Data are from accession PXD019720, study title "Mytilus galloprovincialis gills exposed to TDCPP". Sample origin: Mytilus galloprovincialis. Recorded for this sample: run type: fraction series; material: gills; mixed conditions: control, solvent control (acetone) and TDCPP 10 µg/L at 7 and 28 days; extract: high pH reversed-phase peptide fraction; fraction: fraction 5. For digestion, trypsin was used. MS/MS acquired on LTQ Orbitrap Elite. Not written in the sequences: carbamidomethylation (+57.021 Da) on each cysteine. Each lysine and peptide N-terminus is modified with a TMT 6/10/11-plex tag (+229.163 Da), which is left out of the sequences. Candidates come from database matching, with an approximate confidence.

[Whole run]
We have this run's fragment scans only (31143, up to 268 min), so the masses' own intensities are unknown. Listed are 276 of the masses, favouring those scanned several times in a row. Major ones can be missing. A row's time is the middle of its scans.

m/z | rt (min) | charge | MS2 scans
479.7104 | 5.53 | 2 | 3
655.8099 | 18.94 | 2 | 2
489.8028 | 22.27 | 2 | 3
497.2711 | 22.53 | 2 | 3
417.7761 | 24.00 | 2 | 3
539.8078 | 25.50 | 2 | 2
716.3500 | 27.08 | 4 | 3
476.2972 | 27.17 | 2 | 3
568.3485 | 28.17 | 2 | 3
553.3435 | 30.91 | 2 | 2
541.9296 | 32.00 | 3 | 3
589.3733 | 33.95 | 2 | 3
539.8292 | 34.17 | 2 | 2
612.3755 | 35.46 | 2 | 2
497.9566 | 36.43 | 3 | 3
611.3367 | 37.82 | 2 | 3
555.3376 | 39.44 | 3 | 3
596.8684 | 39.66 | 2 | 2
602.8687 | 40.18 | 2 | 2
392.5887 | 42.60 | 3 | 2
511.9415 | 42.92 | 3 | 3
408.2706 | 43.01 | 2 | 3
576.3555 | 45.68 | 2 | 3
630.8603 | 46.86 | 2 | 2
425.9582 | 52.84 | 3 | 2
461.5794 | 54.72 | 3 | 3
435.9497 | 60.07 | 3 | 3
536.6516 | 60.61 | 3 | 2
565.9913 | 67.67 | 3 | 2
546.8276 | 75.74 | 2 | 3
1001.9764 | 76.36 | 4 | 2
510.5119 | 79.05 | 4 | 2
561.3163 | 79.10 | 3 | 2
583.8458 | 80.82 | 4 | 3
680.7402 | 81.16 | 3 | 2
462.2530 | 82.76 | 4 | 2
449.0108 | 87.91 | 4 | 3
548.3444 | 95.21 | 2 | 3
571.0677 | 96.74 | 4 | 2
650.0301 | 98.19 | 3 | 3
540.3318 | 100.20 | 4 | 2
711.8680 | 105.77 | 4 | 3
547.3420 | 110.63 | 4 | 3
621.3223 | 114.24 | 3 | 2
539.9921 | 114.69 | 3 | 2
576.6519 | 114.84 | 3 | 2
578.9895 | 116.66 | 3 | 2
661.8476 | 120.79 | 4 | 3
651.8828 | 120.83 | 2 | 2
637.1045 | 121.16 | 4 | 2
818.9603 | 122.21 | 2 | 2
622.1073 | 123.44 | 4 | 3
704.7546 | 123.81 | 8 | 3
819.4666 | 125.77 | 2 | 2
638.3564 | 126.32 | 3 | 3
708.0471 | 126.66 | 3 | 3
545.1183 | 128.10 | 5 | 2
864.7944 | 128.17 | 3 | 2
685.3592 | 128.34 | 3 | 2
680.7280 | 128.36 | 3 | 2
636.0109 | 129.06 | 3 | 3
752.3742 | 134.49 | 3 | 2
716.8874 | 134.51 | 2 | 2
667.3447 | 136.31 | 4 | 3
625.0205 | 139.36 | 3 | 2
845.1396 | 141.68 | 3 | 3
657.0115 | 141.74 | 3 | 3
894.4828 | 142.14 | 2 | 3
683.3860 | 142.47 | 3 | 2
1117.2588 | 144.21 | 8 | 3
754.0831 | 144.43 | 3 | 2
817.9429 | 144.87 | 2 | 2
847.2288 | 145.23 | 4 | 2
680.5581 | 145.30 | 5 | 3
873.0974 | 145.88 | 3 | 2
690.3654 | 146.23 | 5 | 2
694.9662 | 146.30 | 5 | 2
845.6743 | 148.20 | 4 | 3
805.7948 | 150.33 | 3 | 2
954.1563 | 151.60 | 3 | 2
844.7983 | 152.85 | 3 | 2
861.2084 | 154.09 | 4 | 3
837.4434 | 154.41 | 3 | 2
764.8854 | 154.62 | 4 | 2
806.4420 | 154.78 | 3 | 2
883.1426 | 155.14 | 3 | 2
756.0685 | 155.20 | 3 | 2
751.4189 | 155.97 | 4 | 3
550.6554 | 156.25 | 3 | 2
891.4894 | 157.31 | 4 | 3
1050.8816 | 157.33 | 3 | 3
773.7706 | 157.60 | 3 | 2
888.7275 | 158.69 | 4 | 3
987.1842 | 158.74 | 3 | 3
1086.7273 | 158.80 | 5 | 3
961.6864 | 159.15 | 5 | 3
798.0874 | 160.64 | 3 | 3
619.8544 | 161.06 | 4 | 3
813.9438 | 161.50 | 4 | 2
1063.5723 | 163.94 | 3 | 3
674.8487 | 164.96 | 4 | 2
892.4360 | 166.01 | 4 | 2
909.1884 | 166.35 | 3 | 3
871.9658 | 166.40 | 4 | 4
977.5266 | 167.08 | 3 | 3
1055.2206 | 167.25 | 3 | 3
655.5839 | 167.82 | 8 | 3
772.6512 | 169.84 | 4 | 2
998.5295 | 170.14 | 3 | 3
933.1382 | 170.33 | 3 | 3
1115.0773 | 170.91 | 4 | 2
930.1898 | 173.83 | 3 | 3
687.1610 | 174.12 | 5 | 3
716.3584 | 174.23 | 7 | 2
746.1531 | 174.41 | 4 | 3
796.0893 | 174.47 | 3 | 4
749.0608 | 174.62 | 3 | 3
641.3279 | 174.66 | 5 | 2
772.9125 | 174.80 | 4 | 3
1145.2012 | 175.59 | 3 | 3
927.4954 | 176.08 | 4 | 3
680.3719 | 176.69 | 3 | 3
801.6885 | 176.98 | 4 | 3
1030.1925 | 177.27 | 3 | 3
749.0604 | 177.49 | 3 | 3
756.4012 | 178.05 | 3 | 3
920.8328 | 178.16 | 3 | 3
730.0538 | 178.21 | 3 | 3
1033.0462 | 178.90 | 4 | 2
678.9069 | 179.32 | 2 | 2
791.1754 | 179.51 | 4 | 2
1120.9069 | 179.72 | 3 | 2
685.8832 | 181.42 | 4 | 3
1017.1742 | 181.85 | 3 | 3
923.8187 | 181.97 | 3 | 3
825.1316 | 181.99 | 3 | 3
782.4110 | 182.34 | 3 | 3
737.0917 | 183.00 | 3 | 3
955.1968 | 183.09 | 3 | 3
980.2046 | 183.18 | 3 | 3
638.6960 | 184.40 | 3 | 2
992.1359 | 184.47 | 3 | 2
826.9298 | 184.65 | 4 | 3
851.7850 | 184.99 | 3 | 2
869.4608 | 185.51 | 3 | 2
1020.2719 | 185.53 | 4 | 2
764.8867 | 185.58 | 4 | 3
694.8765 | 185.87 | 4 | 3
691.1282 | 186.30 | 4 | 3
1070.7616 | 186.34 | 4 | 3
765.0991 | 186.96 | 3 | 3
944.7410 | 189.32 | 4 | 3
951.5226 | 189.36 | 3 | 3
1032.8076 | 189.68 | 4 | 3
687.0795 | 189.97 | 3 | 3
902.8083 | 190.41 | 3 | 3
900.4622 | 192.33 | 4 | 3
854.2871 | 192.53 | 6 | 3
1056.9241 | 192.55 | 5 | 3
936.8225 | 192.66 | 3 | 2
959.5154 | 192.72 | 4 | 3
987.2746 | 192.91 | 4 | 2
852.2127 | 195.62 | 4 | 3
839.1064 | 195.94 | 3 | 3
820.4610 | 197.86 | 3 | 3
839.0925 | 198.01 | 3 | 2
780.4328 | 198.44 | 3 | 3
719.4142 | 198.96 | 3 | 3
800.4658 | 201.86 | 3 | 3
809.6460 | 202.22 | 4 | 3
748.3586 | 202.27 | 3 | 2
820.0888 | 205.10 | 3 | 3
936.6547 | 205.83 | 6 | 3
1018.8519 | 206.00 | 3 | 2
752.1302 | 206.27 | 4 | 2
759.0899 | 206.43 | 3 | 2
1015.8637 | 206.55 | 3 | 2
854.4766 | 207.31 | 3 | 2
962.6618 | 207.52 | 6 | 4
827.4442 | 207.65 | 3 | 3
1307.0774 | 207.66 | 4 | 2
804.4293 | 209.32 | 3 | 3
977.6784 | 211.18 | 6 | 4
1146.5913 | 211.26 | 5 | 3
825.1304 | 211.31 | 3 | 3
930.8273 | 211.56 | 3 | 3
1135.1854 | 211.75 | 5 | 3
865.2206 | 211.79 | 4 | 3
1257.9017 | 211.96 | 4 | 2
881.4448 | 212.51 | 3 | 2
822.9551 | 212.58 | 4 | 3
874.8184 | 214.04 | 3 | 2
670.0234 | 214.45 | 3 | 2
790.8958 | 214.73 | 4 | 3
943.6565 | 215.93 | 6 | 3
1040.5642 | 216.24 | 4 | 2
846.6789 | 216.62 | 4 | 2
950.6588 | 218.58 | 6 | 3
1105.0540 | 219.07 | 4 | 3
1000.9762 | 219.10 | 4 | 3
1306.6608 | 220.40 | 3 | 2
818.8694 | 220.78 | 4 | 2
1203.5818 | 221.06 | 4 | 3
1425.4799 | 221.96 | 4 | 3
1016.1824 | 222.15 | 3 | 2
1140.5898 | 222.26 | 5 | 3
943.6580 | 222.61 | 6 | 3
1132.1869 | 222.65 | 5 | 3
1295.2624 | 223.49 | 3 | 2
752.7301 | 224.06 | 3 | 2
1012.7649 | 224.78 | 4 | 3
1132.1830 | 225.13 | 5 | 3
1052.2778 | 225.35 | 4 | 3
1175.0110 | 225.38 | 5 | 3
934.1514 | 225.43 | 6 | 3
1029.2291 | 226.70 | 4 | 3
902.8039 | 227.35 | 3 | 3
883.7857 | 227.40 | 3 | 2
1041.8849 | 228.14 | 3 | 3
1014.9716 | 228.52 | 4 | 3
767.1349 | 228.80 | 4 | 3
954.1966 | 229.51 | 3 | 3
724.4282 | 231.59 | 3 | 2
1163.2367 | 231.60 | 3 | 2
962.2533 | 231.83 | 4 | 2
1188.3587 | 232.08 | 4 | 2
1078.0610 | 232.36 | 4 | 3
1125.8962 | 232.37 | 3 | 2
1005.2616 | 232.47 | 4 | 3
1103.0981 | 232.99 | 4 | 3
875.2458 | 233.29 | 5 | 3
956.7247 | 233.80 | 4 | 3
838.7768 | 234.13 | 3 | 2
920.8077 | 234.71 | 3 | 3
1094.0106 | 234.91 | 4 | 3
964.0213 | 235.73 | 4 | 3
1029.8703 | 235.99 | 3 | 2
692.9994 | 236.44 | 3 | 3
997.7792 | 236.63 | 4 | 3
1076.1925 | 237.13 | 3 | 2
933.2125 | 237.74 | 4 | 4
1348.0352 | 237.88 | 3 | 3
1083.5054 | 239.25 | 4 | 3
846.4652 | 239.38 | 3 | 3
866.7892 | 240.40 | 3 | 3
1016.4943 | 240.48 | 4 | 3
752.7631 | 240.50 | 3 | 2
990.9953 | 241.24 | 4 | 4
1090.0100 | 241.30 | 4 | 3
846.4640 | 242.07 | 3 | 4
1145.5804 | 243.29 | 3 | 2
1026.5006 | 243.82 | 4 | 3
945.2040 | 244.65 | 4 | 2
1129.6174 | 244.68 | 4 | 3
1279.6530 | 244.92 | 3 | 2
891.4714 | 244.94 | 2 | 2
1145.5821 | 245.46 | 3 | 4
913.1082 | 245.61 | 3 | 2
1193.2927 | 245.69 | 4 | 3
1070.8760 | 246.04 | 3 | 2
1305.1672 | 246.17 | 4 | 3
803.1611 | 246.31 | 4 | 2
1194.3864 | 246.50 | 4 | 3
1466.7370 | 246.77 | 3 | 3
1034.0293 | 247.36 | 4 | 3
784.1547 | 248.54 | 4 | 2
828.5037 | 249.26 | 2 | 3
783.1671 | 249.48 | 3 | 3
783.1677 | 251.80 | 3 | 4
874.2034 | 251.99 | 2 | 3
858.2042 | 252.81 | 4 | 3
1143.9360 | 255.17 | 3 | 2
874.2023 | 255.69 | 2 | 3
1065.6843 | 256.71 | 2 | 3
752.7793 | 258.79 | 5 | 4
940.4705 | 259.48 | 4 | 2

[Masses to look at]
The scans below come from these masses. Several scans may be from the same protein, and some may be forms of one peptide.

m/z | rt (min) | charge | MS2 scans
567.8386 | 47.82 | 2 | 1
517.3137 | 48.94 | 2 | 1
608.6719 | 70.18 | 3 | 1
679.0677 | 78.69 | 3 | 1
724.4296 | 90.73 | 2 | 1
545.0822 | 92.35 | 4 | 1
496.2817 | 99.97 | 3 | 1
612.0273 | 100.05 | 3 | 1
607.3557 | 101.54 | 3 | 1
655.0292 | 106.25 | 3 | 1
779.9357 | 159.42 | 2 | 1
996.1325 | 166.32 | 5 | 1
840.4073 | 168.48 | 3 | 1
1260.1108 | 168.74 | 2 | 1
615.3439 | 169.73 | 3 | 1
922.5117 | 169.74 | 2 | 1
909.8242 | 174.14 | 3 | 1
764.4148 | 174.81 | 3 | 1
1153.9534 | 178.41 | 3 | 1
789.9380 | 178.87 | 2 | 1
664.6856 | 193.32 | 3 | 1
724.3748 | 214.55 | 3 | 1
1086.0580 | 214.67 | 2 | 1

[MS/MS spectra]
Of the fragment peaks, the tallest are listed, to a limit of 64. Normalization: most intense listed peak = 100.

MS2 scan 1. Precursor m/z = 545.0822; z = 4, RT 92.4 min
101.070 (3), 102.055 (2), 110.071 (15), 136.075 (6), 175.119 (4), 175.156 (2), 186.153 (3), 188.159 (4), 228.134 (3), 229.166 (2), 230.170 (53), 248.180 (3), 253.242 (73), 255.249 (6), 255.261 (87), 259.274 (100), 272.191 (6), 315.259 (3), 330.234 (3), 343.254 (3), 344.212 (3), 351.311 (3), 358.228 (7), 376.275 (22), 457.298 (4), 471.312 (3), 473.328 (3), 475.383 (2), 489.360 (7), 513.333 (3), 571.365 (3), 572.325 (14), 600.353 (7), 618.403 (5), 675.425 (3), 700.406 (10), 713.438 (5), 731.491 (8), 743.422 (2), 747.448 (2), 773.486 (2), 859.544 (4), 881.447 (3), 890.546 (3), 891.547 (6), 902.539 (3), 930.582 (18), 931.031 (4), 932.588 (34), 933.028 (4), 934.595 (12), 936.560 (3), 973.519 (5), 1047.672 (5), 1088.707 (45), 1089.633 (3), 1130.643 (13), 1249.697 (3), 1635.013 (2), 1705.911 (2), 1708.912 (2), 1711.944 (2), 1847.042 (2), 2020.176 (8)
Possible peptides:
- AKDELDWQKK (strong)
Protein: Tektin (MGAL_10B039022, A0A8B6CY60)
Fragment ions: 230.170 cleaved tag, 376.275 y1, 1130.643 b6, 1047.672 y4, 902.539 b4, 101.070 imm. Q, 773.486 b3, 102.055 imm. E

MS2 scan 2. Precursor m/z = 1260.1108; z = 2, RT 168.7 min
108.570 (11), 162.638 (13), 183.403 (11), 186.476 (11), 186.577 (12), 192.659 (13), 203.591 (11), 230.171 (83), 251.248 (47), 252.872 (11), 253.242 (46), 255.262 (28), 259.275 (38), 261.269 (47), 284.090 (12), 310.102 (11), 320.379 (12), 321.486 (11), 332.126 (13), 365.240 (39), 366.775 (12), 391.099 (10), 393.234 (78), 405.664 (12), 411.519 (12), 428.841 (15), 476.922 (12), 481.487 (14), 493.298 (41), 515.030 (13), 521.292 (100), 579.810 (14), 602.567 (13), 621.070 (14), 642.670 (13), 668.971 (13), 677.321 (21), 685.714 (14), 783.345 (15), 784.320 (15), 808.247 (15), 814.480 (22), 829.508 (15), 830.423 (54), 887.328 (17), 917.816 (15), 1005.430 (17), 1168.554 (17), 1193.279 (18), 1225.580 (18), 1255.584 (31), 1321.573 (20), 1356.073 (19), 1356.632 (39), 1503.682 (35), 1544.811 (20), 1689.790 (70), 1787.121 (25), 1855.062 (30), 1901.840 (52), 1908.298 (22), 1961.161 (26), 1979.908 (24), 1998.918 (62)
Possible peptides:
- YQPPDWFTSNYTISTNAER (very strong)
Protein: Tektin (MGAL_10B039022, A0A8B6CY60)
Fragment ions: 521.292 b2, 230.171 cleaved tag, 393.234 b1, 1689.790 y14, 1998.918 y17, 830.423 b5, 1901.840 y16, 493.298 a2, 1356.632 y12, 365.240 a1, 1503.682 y13, 1255.584 y11, 677.321 y6, 1168.554 y10

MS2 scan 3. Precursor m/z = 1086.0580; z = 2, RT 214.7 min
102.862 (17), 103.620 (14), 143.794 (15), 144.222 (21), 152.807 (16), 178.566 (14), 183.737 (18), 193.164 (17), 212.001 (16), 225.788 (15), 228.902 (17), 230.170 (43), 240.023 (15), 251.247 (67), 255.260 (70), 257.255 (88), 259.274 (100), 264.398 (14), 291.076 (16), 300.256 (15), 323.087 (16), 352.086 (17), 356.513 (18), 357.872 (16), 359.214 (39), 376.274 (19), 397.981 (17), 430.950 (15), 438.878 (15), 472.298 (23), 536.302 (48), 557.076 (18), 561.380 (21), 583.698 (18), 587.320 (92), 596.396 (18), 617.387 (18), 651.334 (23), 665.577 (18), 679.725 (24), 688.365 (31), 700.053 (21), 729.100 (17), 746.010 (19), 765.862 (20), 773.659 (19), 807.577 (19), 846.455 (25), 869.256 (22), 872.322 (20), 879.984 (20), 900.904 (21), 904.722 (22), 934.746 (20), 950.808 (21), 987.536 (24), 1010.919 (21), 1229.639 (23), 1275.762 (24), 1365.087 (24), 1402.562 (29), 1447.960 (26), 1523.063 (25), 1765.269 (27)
Possible peptides:
- ELDTWIEQLYDCK (very strong)
Protein: Serine/threonine-protein phosphatase (MGAL_10B063881, A0A8B6HGT0)
Fragment ions: 587.320 b3, 536.302 y2, 230.170 cleaved tag, 359.214 b1, 688.365 b4, 987.536 b6, 651.334 y3, 472.298 b2, 376.274 y1

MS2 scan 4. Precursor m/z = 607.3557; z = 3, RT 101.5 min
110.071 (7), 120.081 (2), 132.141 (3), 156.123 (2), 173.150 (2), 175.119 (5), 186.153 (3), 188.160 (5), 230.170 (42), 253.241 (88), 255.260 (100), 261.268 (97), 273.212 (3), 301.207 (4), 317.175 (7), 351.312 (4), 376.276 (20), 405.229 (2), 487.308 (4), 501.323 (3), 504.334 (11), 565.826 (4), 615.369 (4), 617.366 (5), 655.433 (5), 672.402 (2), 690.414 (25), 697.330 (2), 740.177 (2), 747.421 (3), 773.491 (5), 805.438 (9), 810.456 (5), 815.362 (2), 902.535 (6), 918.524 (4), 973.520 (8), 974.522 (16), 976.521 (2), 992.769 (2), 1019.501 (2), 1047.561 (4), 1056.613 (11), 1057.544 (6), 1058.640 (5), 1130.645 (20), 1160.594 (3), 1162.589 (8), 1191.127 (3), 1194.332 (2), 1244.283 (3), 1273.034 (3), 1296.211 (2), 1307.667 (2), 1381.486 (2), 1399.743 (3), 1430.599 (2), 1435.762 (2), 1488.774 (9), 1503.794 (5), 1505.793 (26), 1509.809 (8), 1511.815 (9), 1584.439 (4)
Relative to scan 1, the neutral mass is about 357.25 Da lighter. The peaks in common include scan 1's b3, b4, b6 and y1. Moved by the same mass: scan 1's y4 to 690.414 (y3 here).
Possible peptides:
- AKDELDWQK (very strong)
Protein: Tektin (MGAL_10B039022, A0A8B6CY60)
Fragment ions: 230.170 cleaved tag, 690.414 y3, 376.276 y1, 1130.645 b6, 504.334 y2, 805.438 y4, 1162.589 y7, 902.535 b4, 773.491 b3, 301.207 b1, 487.308 y2-NH3, 918.524 y5, 1047.561 y6, 565.826 b6++, 273.212 a1, 672.402 y3-H2O

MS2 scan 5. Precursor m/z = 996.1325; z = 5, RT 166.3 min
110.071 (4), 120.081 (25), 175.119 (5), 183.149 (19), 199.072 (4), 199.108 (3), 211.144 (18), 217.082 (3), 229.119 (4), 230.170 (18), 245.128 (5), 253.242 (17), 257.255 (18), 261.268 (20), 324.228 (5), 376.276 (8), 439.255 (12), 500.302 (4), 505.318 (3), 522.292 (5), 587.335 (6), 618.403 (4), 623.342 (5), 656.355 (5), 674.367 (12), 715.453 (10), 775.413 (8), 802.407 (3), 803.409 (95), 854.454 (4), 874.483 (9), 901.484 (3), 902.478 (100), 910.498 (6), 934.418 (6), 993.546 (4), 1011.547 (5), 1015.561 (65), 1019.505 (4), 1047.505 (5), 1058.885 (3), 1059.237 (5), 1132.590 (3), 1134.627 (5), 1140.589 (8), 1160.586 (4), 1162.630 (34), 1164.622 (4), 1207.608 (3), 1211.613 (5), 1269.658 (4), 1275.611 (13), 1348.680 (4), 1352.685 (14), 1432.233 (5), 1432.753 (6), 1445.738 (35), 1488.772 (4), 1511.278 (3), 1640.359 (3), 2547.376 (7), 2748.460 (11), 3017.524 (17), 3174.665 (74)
Possible peptides:
- AQASSEVIFPLLDTTPTIDAESDKGEKPHAETVTSTVTFR (very strong)
Protein: ATP-binding cassette, subfamily B (MDR/TAP), member 1 (MGAL_10B000800, A0A8B6DW57)
Fragment ions: 902.478 b7, 803.409 b6, 3174.665 b26, 1015.561 b8, 1445.738 y13, 1162.630 b9, 120.081 imm. F, 183.149 int(PL-CO), 230.170 cleaved tag, 211.144 int(PL), 439.255 int(PLLD), 674.367 b5, 2748.460 y21, 874.483 a7, 775.413 a6, 1140.589 y10, 587.335 b4, 910.498 y8, 324.228 int(PLL), 175.119 y1, 656.355 b5-H2O, 245.128 int(FP), 1011.547 y9, 1432.233 y22++, 110.071 imm. H, 1348.680 y12, 500.302 b3, 229.119 int(EV), 199.072 int(SE-H2O), 1058.885 y25+++, 199.108 int(TP), 217.082 int(SE)

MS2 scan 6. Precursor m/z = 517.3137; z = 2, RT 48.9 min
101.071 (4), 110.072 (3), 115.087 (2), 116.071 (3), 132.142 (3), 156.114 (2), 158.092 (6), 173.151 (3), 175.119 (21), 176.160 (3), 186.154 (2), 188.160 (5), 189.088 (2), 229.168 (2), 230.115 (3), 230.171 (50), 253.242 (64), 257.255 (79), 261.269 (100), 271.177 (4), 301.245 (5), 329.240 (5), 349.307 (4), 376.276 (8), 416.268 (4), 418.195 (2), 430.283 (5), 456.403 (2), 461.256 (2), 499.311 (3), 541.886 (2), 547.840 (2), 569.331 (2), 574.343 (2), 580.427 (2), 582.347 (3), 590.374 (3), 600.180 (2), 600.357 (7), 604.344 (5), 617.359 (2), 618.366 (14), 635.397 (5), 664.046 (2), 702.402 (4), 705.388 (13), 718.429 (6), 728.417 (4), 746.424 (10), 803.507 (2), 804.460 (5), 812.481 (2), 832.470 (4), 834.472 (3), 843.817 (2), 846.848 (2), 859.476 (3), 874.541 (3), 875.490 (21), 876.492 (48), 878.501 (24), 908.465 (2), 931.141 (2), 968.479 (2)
Possible peptides:
- VTSTQIR (weak)
Protein: Dynein heavy chain, axonemal (MGAL_10B027675, A0A8B6HHQ6), if the peptide is right
Fragment ions: 230.171 cleaved tag, 175.119 y1, 618.366 b4, 705.388 y6, 746.424 b5, 600.357 b4-H2O, 158.092 y1-NH3, 718.429 a5, 430.283 b2, 604.344 y5, 329.240 b1, 301.245 a1, 271.177 y2-NH3, 728.417 b5-H2O, 101.071 imm. Q, 416.268 y3, 590.374 a4, 499.311 b3-H2O

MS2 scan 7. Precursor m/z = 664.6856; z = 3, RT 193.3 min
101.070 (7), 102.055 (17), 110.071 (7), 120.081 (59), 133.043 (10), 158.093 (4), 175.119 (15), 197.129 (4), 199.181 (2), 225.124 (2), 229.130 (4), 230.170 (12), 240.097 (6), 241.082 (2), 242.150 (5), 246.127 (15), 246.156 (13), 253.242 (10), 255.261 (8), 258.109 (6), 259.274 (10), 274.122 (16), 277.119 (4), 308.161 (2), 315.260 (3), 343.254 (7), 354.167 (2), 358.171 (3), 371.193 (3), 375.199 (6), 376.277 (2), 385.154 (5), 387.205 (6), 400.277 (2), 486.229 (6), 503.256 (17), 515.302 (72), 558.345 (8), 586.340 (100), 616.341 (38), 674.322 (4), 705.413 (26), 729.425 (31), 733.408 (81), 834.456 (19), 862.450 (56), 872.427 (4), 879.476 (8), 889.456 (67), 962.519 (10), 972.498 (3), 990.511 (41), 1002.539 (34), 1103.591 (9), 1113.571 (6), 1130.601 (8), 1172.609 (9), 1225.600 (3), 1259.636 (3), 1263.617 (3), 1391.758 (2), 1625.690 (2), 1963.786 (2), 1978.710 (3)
Possible peptides:
- IGDAFEQLCLLQEAR (very strong)
Protein: Tektin (MGAL_10B039022, A0A8B6CY60)
Fragment ions: 586.340 b4, 733.408 b5, 515.302 b3, 889.456 y7, 120.081 imm. F, 862.450 b6, 990.511 b7, 616.341 y5, 1002.539 y8, 729.425 y6, 705.413 a5, 834.456 a6, 102.055 imm. E, 503.256 y4, 274.122 int(LC), 175.119 y1, 246.127 int(LC-CO), 246.156 y2, 230.170 cleaved tag, 962.519 a7, 133.043 imm. C(cam), 1103.591 b8, 558.345 a4, 1130.601 y9, 101.070 imm. Q, 343.254 b1, 240.097 int(EQ-H2O), 258.109 int(EQ), 375.199 y3, 1113.571 y9-NH3, 387.205 int(LCL), 486.229 y4-NH3, 242.150 int(QL), 872.427 y7-NH3, 158.093 y1-NH3, 229.130 y2-NH3, 277.119 int(FE), 315.260 a1, 1263.617 b9, 972.498 b7-H2O, 371.193 int(EQL), 1259.636 y10, 358.171 y3-NH3, 400.277 b2

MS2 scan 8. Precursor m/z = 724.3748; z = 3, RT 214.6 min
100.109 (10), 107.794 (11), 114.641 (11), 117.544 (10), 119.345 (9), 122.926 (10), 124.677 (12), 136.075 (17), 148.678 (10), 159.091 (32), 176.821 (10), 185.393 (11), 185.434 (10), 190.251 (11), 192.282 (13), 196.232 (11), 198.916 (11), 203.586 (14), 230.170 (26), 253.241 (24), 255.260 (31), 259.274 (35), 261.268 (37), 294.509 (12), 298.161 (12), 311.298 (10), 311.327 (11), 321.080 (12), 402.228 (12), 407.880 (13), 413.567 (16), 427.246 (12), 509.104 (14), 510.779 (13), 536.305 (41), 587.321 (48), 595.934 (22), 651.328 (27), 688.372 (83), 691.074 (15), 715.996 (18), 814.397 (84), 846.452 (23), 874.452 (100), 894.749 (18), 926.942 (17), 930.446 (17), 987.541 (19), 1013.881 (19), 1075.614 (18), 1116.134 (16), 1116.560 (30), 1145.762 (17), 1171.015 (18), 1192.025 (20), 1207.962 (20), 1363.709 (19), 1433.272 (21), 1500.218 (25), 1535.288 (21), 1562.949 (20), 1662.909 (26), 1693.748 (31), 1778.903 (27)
The same neutral mass as scan 3, in a different charge state and at about the same time. Recurring here: that scan's b3, b4, b6, y2 and y3.
Possible peptides:
- ELDTWIEQLYDCK (very strong)
Protein: Serine/threonine-protein phosphatase (MGAL_10B063881, A0A8B6HGT0)
Fragment ions: 874.452 b5, 814.397 y4, 688.372 b4, 587.321 b3, 536.305 y2, 159.091 imm. W, 1116.560 b7, 651.328 y3, 230.170 cleaved tag, 846.452 a5, 987.541 b6, 136.075 imm. Y

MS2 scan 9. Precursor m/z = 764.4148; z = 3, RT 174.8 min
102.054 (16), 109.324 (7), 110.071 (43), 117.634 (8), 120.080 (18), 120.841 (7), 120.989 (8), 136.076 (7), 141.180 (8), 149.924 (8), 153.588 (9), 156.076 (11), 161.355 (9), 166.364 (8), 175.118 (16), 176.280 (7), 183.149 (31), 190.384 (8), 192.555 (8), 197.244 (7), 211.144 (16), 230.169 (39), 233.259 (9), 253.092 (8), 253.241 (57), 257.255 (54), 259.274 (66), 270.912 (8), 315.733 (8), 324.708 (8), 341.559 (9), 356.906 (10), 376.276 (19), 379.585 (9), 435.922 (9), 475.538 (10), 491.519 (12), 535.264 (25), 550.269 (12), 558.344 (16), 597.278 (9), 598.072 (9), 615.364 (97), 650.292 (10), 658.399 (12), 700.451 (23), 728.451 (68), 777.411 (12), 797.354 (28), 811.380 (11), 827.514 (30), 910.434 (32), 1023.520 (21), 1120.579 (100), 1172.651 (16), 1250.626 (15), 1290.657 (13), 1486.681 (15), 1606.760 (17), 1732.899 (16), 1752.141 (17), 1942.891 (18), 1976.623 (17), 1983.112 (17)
Possible peptides:
- SQIGIVSQEPILFDCSIR (very strong)
Protein: ATP-binding cassette, subfamily B (MDR/TAP), member 1 (MGAL_10B000800, A0A8B6DW57)
Fragment ions: 1120.579 y9, 615.364 b4, 728.451 b5, 230.169 cleaved tag, 910.434 y7, 827.514 b6, 797.354 y6, 535.264 y4, 700.451 a5, 1023.520 y8, 120.080 imm. F, 102.054 imm. E, 558.344 b3, 175.118 y1, 650.292 y5

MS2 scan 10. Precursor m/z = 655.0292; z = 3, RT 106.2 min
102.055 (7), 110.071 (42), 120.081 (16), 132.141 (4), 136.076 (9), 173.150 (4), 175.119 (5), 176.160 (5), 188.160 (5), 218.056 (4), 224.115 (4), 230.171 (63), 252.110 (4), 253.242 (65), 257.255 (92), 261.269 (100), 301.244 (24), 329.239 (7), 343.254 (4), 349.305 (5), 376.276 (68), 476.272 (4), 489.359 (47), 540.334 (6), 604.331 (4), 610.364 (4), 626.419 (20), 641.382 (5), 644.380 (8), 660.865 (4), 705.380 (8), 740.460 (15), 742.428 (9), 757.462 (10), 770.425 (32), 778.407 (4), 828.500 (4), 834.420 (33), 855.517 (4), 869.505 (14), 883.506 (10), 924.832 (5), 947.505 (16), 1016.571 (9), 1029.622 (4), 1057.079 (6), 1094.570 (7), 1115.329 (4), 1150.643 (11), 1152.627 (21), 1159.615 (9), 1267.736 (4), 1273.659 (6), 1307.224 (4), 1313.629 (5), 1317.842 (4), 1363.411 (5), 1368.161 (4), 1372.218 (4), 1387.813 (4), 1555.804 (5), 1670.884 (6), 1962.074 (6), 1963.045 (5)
Possible peptides:
- VM(ox)QTEIFENHIK (very strong)
Protein: Mitochondria-eating protein C-terminal domain-containing protein (MGAL_10B076470, A0A8B6D420)
Fragment ions: 376.276 y1, 230.171 cleaved tag, 489.359 y2, 110.071 imm. H, 834.420 b5, 770.425 b5-CH4SO, 301.244 a1, 626.419 y3, 120.081 imm. F, 947.505 b6, 740.460 y4, 869.505 y5, 883.506 b6-CH4SO, 1159.615 b8-CH4SO, 1016.571 y6, 705.380 b4, 1094.570 b7, 102.055 imm. E, 329.239 b1, 1273.659 b9-CH4SO, 540.334 b3-CH4SO, 641.382 b4-CH4SO, 604.331 b3, 476.272 b2

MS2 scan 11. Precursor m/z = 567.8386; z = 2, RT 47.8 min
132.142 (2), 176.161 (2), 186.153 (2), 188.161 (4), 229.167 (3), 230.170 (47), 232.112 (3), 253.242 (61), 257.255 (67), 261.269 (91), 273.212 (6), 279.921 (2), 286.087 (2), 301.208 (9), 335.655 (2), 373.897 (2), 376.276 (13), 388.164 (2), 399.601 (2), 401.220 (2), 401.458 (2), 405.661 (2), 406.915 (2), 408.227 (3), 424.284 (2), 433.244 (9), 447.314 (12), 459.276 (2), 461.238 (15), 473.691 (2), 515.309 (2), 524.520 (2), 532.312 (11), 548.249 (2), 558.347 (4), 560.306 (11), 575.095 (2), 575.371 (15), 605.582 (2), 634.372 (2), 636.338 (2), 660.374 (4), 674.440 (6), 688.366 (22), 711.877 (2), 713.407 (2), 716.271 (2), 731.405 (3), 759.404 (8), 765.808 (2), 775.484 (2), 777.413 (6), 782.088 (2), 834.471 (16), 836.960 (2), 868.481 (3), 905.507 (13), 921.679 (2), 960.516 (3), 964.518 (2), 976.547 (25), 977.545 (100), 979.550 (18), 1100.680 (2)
Possible peptides:
- ACGIGAK (moderate)
Protein: Fibrinogen C-terminal domain-containing protein (MGAL_10B053229, A0A8B6EQ12), if the peptide is right
Fragment ions: 230.170 cleaved tag, 688.366 b5, 834.471 y6, 461.238 b2, 376.276 y1, 447.314 y2, 433.244 a2, 301.208 b1, 759.404 b6, 674.440 y5, 273.212 a1, 660.374 a5, 731.405 a6

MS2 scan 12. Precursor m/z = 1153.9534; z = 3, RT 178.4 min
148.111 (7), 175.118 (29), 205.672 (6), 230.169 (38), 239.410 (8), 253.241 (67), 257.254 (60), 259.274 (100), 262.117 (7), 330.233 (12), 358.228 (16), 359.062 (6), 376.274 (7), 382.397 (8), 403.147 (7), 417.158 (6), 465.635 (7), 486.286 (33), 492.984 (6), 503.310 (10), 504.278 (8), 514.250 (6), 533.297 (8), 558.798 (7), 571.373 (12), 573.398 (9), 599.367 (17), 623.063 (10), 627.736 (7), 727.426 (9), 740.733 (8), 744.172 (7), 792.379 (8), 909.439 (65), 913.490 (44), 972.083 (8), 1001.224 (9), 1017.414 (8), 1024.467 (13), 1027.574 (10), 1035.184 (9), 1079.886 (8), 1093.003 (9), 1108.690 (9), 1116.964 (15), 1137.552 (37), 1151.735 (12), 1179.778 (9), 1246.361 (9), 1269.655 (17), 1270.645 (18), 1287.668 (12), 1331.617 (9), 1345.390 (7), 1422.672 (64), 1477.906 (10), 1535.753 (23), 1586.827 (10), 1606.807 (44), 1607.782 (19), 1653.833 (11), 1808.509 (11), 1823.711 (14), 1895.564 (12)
Possible peptides:
- QQIQADLQDKNIALGIDIDQYNLTDR (very strong)
Protein: Tektin (MGAL_10B039022, A0A8B6CY60)
Fragment ions: 909.439 y7, 1422.672 y12, 913.490 b6, 1606.807 y14, 230.169 cleaved tag, 1137.552 y9, 486.286 b2, 175.118 y1, 1535.753 y13, 599.367 b3, 1269.655 b9, 358.228 b1, 1024.467 y8, 571.373 a3, 330.233 a1, 727.426 b4, 504.278 y4

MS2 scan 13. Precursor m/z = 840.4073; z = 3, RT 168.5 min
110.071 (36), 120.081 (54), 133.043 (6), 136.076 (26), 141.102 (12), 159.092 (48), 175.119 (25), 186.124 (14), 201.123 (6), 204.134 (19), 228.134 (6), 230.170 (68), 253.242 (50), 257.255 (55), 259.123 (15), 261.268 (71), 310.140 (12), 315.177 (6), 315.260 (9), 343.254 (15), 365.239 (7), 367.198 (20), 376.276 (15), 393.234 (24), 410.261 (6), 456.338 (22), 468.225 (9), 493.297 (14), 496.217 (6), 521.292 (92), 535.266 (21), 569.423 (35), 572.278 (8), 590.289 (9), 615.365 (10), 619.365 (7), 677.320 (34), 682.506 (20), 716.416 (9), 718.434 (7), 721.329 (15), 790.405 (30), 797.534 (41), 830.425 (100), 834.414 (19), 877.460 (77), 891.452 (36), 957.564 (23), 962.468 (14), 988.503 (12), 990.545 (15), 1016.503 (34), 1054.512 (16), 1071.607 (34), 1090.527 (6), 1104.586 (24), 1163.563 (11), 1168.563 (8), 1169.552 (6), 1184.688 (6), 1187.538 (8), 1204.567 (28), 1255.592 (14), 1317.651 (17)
Same neutral mass as scan 2, in a different charge state and at about the same time. Shared peaks include scan 2's b1, b2, b5, y6, y10 and y11.
Possible peptides:
- YQPPDWFTSNYTISTNAER (very strong)
Protein: Tektin (MGAL_10B039022, A0A8B6CY60)
Fragment ions: 830.425 b5, 521.292 b2, 230.170 cleaved tag, 120.081 imm. F, 159.092 imm. W, 891.452 y8, 1016.503 b6, 677.320 y6, 790.405 y7, 136.076 imm. Y, 175.119 y1, 393.234 b1, 1054.512 y9, 1255.592 y11, 493.297 a2, 988.503 a6, 310.140 int(PPD), 1163.563 b7, 590.289 y5, 1168.563 y10, 572.278 y5-H2O, 365.239 a1, 201.123 int(IS), 496.217 int(PPDW)

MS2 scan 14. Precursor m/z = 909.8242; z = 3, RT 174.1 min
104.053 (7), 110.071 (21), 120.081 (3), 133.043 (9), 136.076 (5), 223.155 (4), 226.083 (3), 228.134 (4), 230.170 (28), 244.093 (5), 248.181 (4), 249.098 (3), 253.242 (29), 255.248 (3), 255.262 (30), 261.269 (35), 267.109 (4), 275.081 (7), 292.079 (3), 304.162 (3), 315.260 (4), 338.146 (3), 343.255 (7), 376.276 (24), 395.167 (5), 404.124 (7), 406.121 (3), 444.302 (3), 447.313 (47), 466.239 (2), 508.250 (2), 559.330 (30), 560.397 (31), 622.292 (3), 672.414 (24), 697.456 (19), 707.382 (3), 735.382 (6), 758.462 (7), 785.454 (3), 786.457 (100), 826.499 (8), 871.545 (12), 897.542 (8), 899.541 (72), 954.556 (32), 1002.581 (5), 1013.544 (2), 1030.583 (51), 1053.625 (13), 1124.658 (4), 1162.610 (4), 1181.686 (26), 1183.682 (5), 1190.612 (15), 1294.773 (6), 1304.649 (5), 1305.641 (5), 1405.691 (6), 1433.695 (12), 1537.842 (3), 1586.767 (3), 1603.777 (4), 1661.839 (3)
Possible peptides:
- LTDLNLMCNEIGAVGAEHIAK (very strong)
Protein: Uncharacterized protein (MGAL_10B026303, A0A8B6DHB8)
Fragment ions: 786.457 b5, 899.541 b6, 1030.583 b7, 447.313 y2, 954.556 y7, 560.397 y3, 559.330 b3, 230.170 cleaved tag, 1181.686 y10, 672.414 b4, 376.276 y1, 110.071 imm. H, 697.456 y4, 1190.612 b8, 1053.625 y8, 871.545 a6, 1433.695 b10, 133.043 imm. C(cam), 826.499 y5, 897.542 y6, 758.462 a5, 404.124 int(CNE), 104.053 imm. M, 343.255 b1, 275.081 int(CN), 1294.773 y11, 244.093 int(NE), 1002.581 a7, 395.167 int(GAEH), 1305.641 b9 13C, 1304.649 b9, 1124.658 y9, 315.260 a1, 228.134 int(LN), 1162.610 a8, 267.109 int(EH), 249.098 int(EH-H2O), 1586.767 b12-NH3, 292.079 int(MC), 406.121 int(MCN), 1537.842 y13, 444.302 b2, 226.083 int(NE-H2O), 338.146 int(AEH)

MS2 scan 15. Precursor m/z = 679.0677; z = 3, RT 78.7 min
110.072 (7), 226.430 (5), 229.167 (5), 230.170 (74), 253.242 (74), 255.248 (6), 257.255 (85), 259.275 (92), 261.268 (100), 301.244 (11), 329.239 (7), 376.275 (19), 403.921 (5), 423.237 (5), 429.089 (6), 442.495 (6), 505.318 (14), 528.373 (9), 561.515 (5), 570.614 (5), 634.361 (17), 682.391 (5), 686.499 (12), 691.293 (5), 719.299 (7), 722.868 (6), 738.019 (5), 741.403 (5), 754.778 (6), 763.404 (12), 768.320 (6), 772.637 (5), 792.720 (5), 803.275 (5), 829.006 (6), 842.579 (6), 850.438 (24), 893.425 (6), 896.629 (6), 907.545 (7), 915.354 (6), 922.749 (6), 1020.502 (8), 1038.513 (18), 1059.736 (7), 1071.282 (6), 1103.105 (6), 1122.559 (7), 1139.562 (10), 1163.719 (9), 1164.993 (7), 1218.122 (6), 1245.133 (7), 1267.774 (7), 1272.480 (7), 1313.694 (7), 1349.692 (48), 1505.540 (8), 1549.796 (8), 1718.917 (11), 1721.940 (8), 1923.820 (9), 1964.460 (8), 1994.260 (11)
Possible peptides:
- VKPLTSTSEEEK (very strong)
Protein: PID domain-containing protein (MGAL_10B049982, A0A8B6G9Q0)
Fragment ions: 230.170 cleaved tag, 1349.692 y10, 850.438 y5, 376.275 y1, 1038.513 y7, 634.361 y3, 505.318 y2, 686.499 b2, 763.404 y4, 301.244 a1, 1139.562 y8, 1020.502 y7-H2O, 329.239 b1, 896.629 b4

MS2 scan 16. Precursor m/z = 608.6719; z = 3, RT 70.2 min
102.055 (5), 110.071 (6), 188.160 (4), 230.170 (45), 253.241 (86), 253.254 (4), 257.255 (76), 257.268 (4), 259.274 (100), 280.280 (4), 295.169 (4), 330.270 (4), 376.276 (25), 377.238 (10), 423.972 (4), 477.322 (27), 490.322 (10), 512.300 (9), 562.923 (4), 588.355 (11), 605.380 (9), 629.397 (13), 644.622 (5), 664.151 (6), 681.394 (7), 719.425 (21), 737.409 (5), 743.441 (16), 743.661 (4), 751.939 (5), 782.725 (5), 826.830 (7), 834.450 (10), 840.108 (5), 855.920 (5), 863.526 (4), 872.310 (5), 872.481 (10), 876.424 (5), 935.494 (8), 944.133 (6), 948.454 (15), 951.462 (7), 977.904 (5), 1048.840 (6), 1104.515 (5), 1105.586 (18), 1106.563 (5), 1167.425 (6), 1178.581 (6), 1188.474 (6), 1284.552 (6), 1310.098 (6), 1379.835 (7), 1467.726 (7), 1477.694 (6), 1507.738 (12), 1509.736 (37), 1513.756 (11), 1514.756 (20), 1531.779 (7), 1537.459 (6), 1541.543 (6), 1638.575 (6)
Possible peptides:
- FLRNETDNQTK (very strong)
Protein: Tektin (MGAL_10B039022, A0A8B6CY60)
Fragment ions: 230.170 cleaved tag, 477.322 y2, 376.276 y1, 719.425 y4, 1105.586 b7, 743.441 b4-NH3, 629.397 b3-NH3, 588.355 y3-NH3, 872.481 b5-NH3, 834.450 y5, 490.322 b2, 377.238 b1, 605.380 y3, 935.494 y6, 1178.581 y8, 102.055 imm. E

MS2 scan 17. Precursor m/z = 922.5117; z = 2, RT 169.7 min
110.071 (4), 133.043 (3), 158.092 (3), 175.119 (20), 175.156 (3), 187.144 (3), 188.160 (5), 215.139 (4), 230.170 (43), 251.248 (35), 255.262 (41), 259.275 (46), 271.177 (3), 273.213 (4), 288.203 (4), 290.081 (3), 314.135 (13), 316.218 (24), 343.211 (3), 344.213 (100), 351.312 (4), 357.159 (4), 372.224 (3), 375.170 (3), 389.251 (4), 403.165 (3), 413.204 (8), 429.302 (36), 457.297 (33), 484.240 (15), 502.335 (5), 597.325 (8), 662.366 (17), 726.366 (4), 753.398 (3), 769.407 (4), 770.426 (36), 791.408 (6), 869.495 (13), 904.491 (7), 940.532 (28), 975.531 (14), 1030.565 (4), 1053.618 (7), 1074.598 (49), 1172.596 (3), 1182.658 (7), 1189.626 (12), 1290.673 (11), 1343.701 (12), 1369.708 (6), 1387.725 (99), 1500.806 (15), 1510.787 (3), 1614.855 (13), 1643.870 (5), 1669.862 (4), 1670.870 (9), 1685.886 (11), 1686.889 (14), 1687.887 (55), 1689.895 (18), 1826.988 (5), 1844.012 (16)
Possible peptides:
- NLPTDVAIECLTLR (very strong)
Protein: Tektin (MGAL_10B039022, A0A8B6CY60)
Fragment ions: 344.213 b1, 1387.725 y12, 1074.598 y9, 230.170 cleaved tag, 429.302 a2, 770.426 b5, 457.297 b2, 940.532 b7, 316.218 a1, 175.119 y1, 662.366 y5, 1844.012 parent, 1500.806 y13, 484.240 int(PTDVA), 975.531 y8, 869.495 b6, 314.135 int(PTD), 1189.626 y10, 1290.673 y11, 413.204 int(PTDV), 597.325 int(PTDVAI), 904.491 y7, 1182.658 b9, 1053.618 b8, 1369.708 y12-H2O, 791.408 y6, 502.335 y4, 357.159 int(CLT-H2O), 389.251 y3, 288.203 y2, 215.139 int(LT), 187.144 int(LT-CO), 290.081 int(EC), 375.170 int(CLT), 158.092 y1-NH3, 753.398 b5-NH3, 403.165 int(IEC), 271.177 y2-NH3, 133.043 imm. C(cam), 1172.596 y10-NH3, 372.224 y3-NH3

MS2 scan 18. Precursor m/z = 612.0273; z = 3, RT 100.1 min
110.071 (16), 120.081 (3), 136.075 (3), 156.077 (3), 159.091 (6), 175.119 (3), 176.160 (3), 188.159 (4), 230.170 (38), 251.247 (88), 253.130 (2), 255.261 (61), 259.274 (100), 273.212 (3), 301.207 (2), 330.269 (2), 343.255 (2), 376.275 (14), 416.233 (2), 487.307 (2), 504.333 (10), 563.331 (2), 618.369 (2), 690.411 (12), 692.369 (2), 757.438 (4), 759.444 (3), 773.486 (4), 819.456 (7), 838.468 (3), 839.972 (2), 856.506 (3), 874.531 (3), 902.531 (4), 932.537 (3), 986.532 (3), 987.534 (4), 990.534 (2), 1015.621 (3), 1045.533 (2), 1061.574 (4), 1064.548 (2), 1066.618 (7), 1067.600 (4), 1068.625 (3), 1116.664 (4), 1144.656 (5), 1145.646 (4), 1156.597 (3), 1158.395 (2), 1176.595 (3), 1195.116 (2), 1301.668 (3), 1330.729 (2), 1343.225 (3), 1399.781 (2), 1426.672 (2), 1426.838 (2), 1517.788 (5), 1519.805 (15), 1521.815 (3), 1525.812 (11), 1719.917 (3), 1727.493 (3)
Possible peptides: no confident match

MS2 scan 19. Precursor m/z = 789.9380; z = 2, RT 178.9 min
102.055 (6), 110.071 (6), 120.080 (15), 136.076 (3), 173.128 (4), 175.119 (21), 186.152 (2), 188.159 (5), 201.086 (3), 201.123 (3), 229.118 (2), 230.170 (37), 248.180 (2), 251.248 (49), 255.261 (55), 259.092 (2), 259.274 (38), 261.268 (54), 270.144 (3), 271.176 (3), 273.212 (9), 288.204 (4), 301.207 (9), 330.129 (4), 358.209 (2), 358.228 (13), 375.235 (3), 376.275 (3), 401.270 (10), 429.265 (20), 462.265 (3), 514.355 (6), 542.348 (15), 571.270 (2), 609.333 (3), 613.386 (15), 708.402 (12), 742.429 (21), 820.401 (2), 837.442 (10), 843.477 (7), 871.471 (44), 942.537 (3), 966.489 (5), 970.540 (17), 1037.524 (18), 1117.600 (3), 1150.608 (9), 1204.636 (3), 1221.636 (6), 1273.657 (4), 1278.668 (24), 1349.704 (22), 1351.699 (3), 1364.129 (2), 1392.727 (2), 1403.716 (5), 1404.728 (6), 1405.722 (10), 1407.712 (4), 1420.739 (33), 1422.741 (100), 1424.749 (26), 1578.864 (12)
Possible peptides:
- AGAIAEEVFSSIR (very strong)
Protein: ATP-binding cassette, subfamily B (MDR/TAP), member 1 (MGAL_10B000800, A0A8B6DW57)
Fragment ions: 871.471 b7, 230.170 cleaved tag, 1278.668 y12, 175.119 y1, 742.429 b6, 429.265 b3, 1037.524 y9, 970.540 b8, 542.348 b4, 120.080 imm. F, 613.386 b5, 358.228 b2, 708.402 y6, 1578.864 parent, 401.270 a3, 837.442 y7, 1150.608 y10, 301.207 b1, 273.212 a1, 843.477 a7, 102.055 imm. E, 1221.636 y11, 514.355 a4, 966.489 y8, 330.129 int(AEE), 1273.657 b11-H2O, 288.204 y2, 271.176 y2-NH3, 462.265 y4, 609.333 y5, 1117.600 b9, 1204.636 b10, 375.235 y3, 358.209 y3-NH3

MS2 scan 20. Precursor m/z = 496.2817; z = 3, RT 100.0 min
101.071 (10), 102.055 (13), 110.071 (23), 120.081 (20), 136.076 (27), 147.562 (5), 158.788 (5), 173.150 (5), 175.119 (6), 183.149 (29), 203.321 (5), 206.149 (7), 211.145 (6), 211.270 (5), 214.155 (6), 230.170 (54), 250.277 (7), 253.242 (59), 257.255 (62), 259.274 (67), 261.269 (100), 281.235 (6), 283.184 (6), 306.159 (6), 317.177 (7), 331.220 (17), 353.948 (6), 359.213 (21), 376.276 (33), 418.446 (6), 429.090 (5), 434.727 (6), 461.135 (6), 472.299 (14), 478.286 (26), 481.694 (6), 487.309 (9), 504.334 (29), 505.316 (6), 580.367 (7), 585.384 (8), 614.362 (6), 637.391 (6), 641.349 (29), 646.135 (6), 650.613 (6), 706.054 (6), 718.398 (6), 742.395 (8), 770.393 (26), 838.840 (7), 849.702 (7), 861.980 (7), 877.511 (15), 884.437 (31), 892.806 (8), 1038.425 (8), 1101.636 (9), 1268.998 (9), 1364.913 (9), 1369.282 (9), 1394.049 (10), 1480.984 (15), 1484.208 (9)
Possible peptides:
- TFYENVQK (very strong)
Protein: Prostaglandin-H2 D-isomerase / glutathione transferase (MGAL_10B084546, A0A8B6DUI6)
Fragment ions: 230.170 cleaved tag, 376.276 y1, 884.437 b5, 504.334 y2, 641.349 b3, 136.076 imm. Y, 770.393 b4, 478.286 b2, 120.081 imm. F, 331.220 b1, 102.055 imm. E, 101.071 imm. Q, 487.309 y2-NH3, 742.395 a4

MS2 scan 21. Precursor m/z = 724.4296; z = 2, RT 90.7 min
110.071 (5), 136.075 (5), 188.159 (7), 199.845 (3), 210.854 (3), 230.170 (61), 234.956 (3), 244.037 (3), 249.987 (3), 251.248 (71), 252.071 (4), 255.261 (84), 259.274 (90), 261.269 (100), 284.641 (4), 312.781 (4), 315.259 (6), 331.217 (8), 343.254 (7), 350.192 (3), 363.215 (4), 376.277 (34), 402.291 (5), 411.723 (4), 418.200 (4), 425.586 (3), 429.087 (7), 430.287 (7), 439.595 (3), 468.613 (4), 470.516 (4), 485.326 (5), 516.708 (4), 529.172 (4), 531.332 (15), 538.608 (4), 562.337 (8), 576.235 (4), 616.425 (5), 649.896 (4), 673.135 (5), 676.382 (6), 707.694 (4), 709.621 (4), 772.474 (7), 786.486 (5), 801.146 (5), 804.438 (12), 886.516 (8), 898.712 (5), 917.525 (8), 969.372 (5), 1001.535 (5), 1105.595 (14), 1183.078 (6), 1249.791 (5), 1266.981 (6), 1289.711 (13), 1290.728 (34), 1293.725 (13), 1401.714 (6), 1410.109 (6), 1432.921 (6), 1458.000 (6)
Possible peptides:
- LSTIQNADK (very strong)
Protein: ATP-binding cassette, subfamily B (MDR/TAP), member 1 (MGAL_10B000800, A0A8B6DW57)
Fragment ions: 230.170 cleaved tag, 376.277 y1, 531.332 b3, 1105.595 y8, 804.438 y5, 886.516 b6, 562.337 y3, 917.525 y6, 430.287 b2, 343.254 b1, 772.474 b5, 315.259 a1, 676.382 y4, 1001.535 y7-NH3, 402.291 a2

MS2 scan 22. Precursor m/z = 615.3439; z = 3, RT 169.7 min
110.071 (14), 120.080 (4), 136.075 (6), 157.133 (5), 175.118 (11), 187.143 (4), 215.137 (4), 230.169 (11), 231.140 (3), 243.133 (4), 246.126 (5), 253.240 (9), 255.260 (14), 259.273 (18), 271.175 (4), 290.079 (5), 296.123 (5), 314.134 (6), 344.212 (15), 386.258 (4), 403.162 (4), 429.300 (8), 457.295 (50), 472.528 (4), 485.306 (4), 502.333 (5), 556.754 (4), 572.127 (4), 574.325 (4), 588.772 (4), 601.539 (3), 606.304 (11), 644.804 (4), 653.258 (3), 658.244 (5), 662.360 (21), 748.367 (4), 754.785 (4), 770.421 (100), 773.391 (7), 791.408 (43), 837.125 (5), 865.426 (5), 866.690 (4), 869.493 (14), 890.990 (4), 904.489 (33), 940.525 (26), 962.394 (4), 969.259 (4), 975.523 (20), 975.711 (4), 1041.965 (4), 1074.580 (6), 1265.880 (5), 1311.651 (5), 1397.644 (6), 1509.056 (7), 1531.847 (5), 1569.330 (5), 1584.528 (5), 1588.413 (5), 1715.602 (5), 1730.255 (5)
The same neutral mass as scan 17, at another charge and at about the same time. Recurring here: scan 17's b6, b7, y1, y4, y5, y6, y7 and y8.
Possible peptides:
- NLPTDVAIECLTLR (very strong)
Protein: Tektin (MGAL_10B039022, A0A8B6CY60)
Fragment ions: 770.421 b5, 457.295 b2, 791.408 y6, 904.489 y7, 940.525 b7, 662.360 y5, 975.523 y8, 344.212 b1, 869.493 b6, 230.169 cleaved tag, 175.118 y1, 429.300 a2, 773.391 y6-H2O, 314.134 int(PTD), 290.079 int(EC), 502.333 y4, 296.123 int(PTD-H2O), 403.162 int(IEC), 215.137 int(LT), 187.143 int(LT-CO), 485.306 y4-NH3, 243.133 int(IE), 271.175 y2-NH3

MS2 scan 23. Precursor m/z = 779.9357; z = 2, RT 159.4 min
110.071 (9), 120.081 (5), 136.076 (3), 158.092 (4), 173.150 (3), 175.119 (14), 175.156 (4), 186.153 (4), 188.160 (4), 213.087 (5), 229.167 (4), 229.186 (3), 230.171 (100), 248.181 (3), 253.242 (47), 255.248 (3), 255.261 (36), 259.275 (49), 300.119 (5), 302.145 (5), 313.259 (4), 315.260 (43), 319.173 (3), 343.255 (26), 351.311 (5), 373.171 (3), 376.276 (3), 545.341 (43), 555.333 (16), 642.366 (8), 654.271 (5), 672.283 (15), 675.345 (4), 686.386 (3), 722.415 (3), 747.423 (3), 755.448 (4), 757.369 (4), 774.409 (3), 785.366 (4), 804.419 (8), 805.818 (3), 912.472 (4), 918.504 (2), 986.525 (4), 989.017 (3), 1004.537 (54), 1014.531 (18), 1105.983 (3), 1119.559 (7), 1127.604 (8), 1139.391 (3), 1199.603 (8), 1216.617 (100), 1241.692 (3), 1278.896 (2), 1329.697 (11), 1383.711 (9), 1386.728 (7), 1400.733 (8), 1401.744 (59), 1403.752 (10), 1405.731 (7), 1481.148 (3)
Possible peptides:
- LPDSLGSDLLGSR (very strong)
Protein: BTB/POZ domain-containing protein 16 (MGAL_10B092094, A0A8B6BHP5)
Fragment ions: 230.171 cleaved tag, 1216.617 y12, 1004.537 y10, 545.341 y5, 315.260 a1, 343.255 b1, 1014.531 b8, 555.333 b3, 175.119 y1, 804.419 y8, 1199.603 y12-NH3, 1127.604 b9, 642.366 b4, 1119.559 y11, 302.145 y3-NH3, 213.087 int(PD), 300.119 int(PDS), 755.448 b5, 986.525 y10-H2O, 158.092 y1-NH3, 319.173 y3, 373.171 int(DSLG)

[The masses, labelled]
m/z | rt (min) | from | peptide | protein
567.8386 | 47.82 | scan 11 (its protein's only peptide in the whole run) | ACGIGAK (uncertain) | Fibrinogen C-terminal domain-containing protein (A0A8B6EQ12), if the peptide is right (rests on one peptide)
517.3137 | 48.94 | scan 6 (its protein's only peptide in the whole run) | VTSTQIR (uncertain) | Dynein heavy chain, axonemal (A0A8B6HHQ6), if the peptide is right (rests on one peptide)
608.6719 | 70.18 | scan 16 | FLRNETDNQTK | Tektin (A0A8B6CY60)
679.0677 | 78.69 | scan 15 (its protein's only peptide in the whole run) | VKPLTSTSEEEK | PID domain-containing protein (A0A8B6G9Q0) (rests on one peptide)
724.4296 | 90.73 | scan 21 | LSTIQNADK | ATP-binding cassette, subfamily B (MDR/TAP), member 1 (A0A8B6DW57)
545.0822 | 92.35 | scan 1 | AKDELDWQKK | Tektin (A0A8B6CY60)
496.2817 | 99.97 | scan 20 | TFYENVQK | Prostaglandin-H2 D-isomerase / glutathione transferase (A0A8B6DUI6)
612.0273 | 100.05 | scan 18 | not assigned | -
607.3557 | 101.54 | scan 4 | AKDELDWQK | Tektin (A0A8B6CY60)
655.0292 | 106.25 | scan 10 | VM(ox)QTEIFENHIK | Mitochondria-eating protein C-terminal domain-containing protein (A0A8B6D420)
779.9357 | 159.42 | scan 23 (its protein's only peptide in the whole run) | LPDSLGSDLLGSR | BTB/POZ domain-containing protein 16 (A0A8B6BHP5) (rests on one peptide)
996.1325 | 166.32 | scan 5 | AQASSEVIFPLLDTTPTIDAESDKGEKPHAETVTSTVTFR | ATP-binding cassette, subfamily B (MDR/TAP), member 1 (A0A8B6DW57)
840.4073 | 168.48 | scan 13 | YQPPDWFTSNYTISTNAER | Tektin (A0A8B6CY60)
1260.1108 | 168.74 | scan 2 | YQPPDWFTSNYTISTNAER | Tektin (A0A8B6CY60)
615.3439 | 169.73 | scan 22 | NLPTDVAIECLTLR | Tektin (A0A8B6CY60)
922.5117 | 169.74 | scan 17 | NLPTDVAIECLTLR | Tektin (A0A8B6CY60)
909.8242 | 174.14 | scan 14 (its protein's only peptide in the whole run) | LTDLNLMCNEIGAVGAEHIAK | Uncharacterized protein (A0A8B6DHB8) (rests on one peptide)
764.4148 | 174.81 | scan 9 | SQIGIVSQEPILFDCSIR | ATP-binding cassette, subfamily B (MDR/TAP), member 1 (A0A8B6DW57)
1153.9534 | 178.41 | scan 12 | QQIQADLQDKNIALGIDIDQYNLTDR | Tektin (A0A8B6CY60)
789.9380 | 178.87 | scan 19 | AGAIAEEVFSSIR | ATP-binding cassette, subfamily B (MDR/TAP), member 1 (A0A8B6DW57)
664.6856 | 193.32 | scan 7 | IGDAFEQLCLLQEAR | Tektin (A0A8B6CY60)
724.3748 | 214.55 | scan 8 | ELDTWIEQLYDCK | Serine/threonine-protein phosphatase (A0A8B6HGT0)
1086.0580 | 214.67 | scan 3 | ELDTWIEQLYDCK | Serine/threonine-protein phosphatase (A0A8B6HGT0)

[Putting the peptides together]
- Scans 1, 2, 4, 7, 12, 13, 16, 17 and 22: 7 peptides of Tektin (MGAL_10B039022, A0A8B6CY60). These scans cover residues 11-29, 43-53, 106-119, 154-194 and 274-283 of its 422 residues.
- Scans 5, 9, 19 and 21: 4 peptides of ATP-binding cassette, subfamily B (MDR/TAP), member 1 (MGAL_10B000800, A0A8B6DW57). These scans cover residues 302-314, 1059-1098, 1171-1188 and 1294-1302 of its 1789 residues.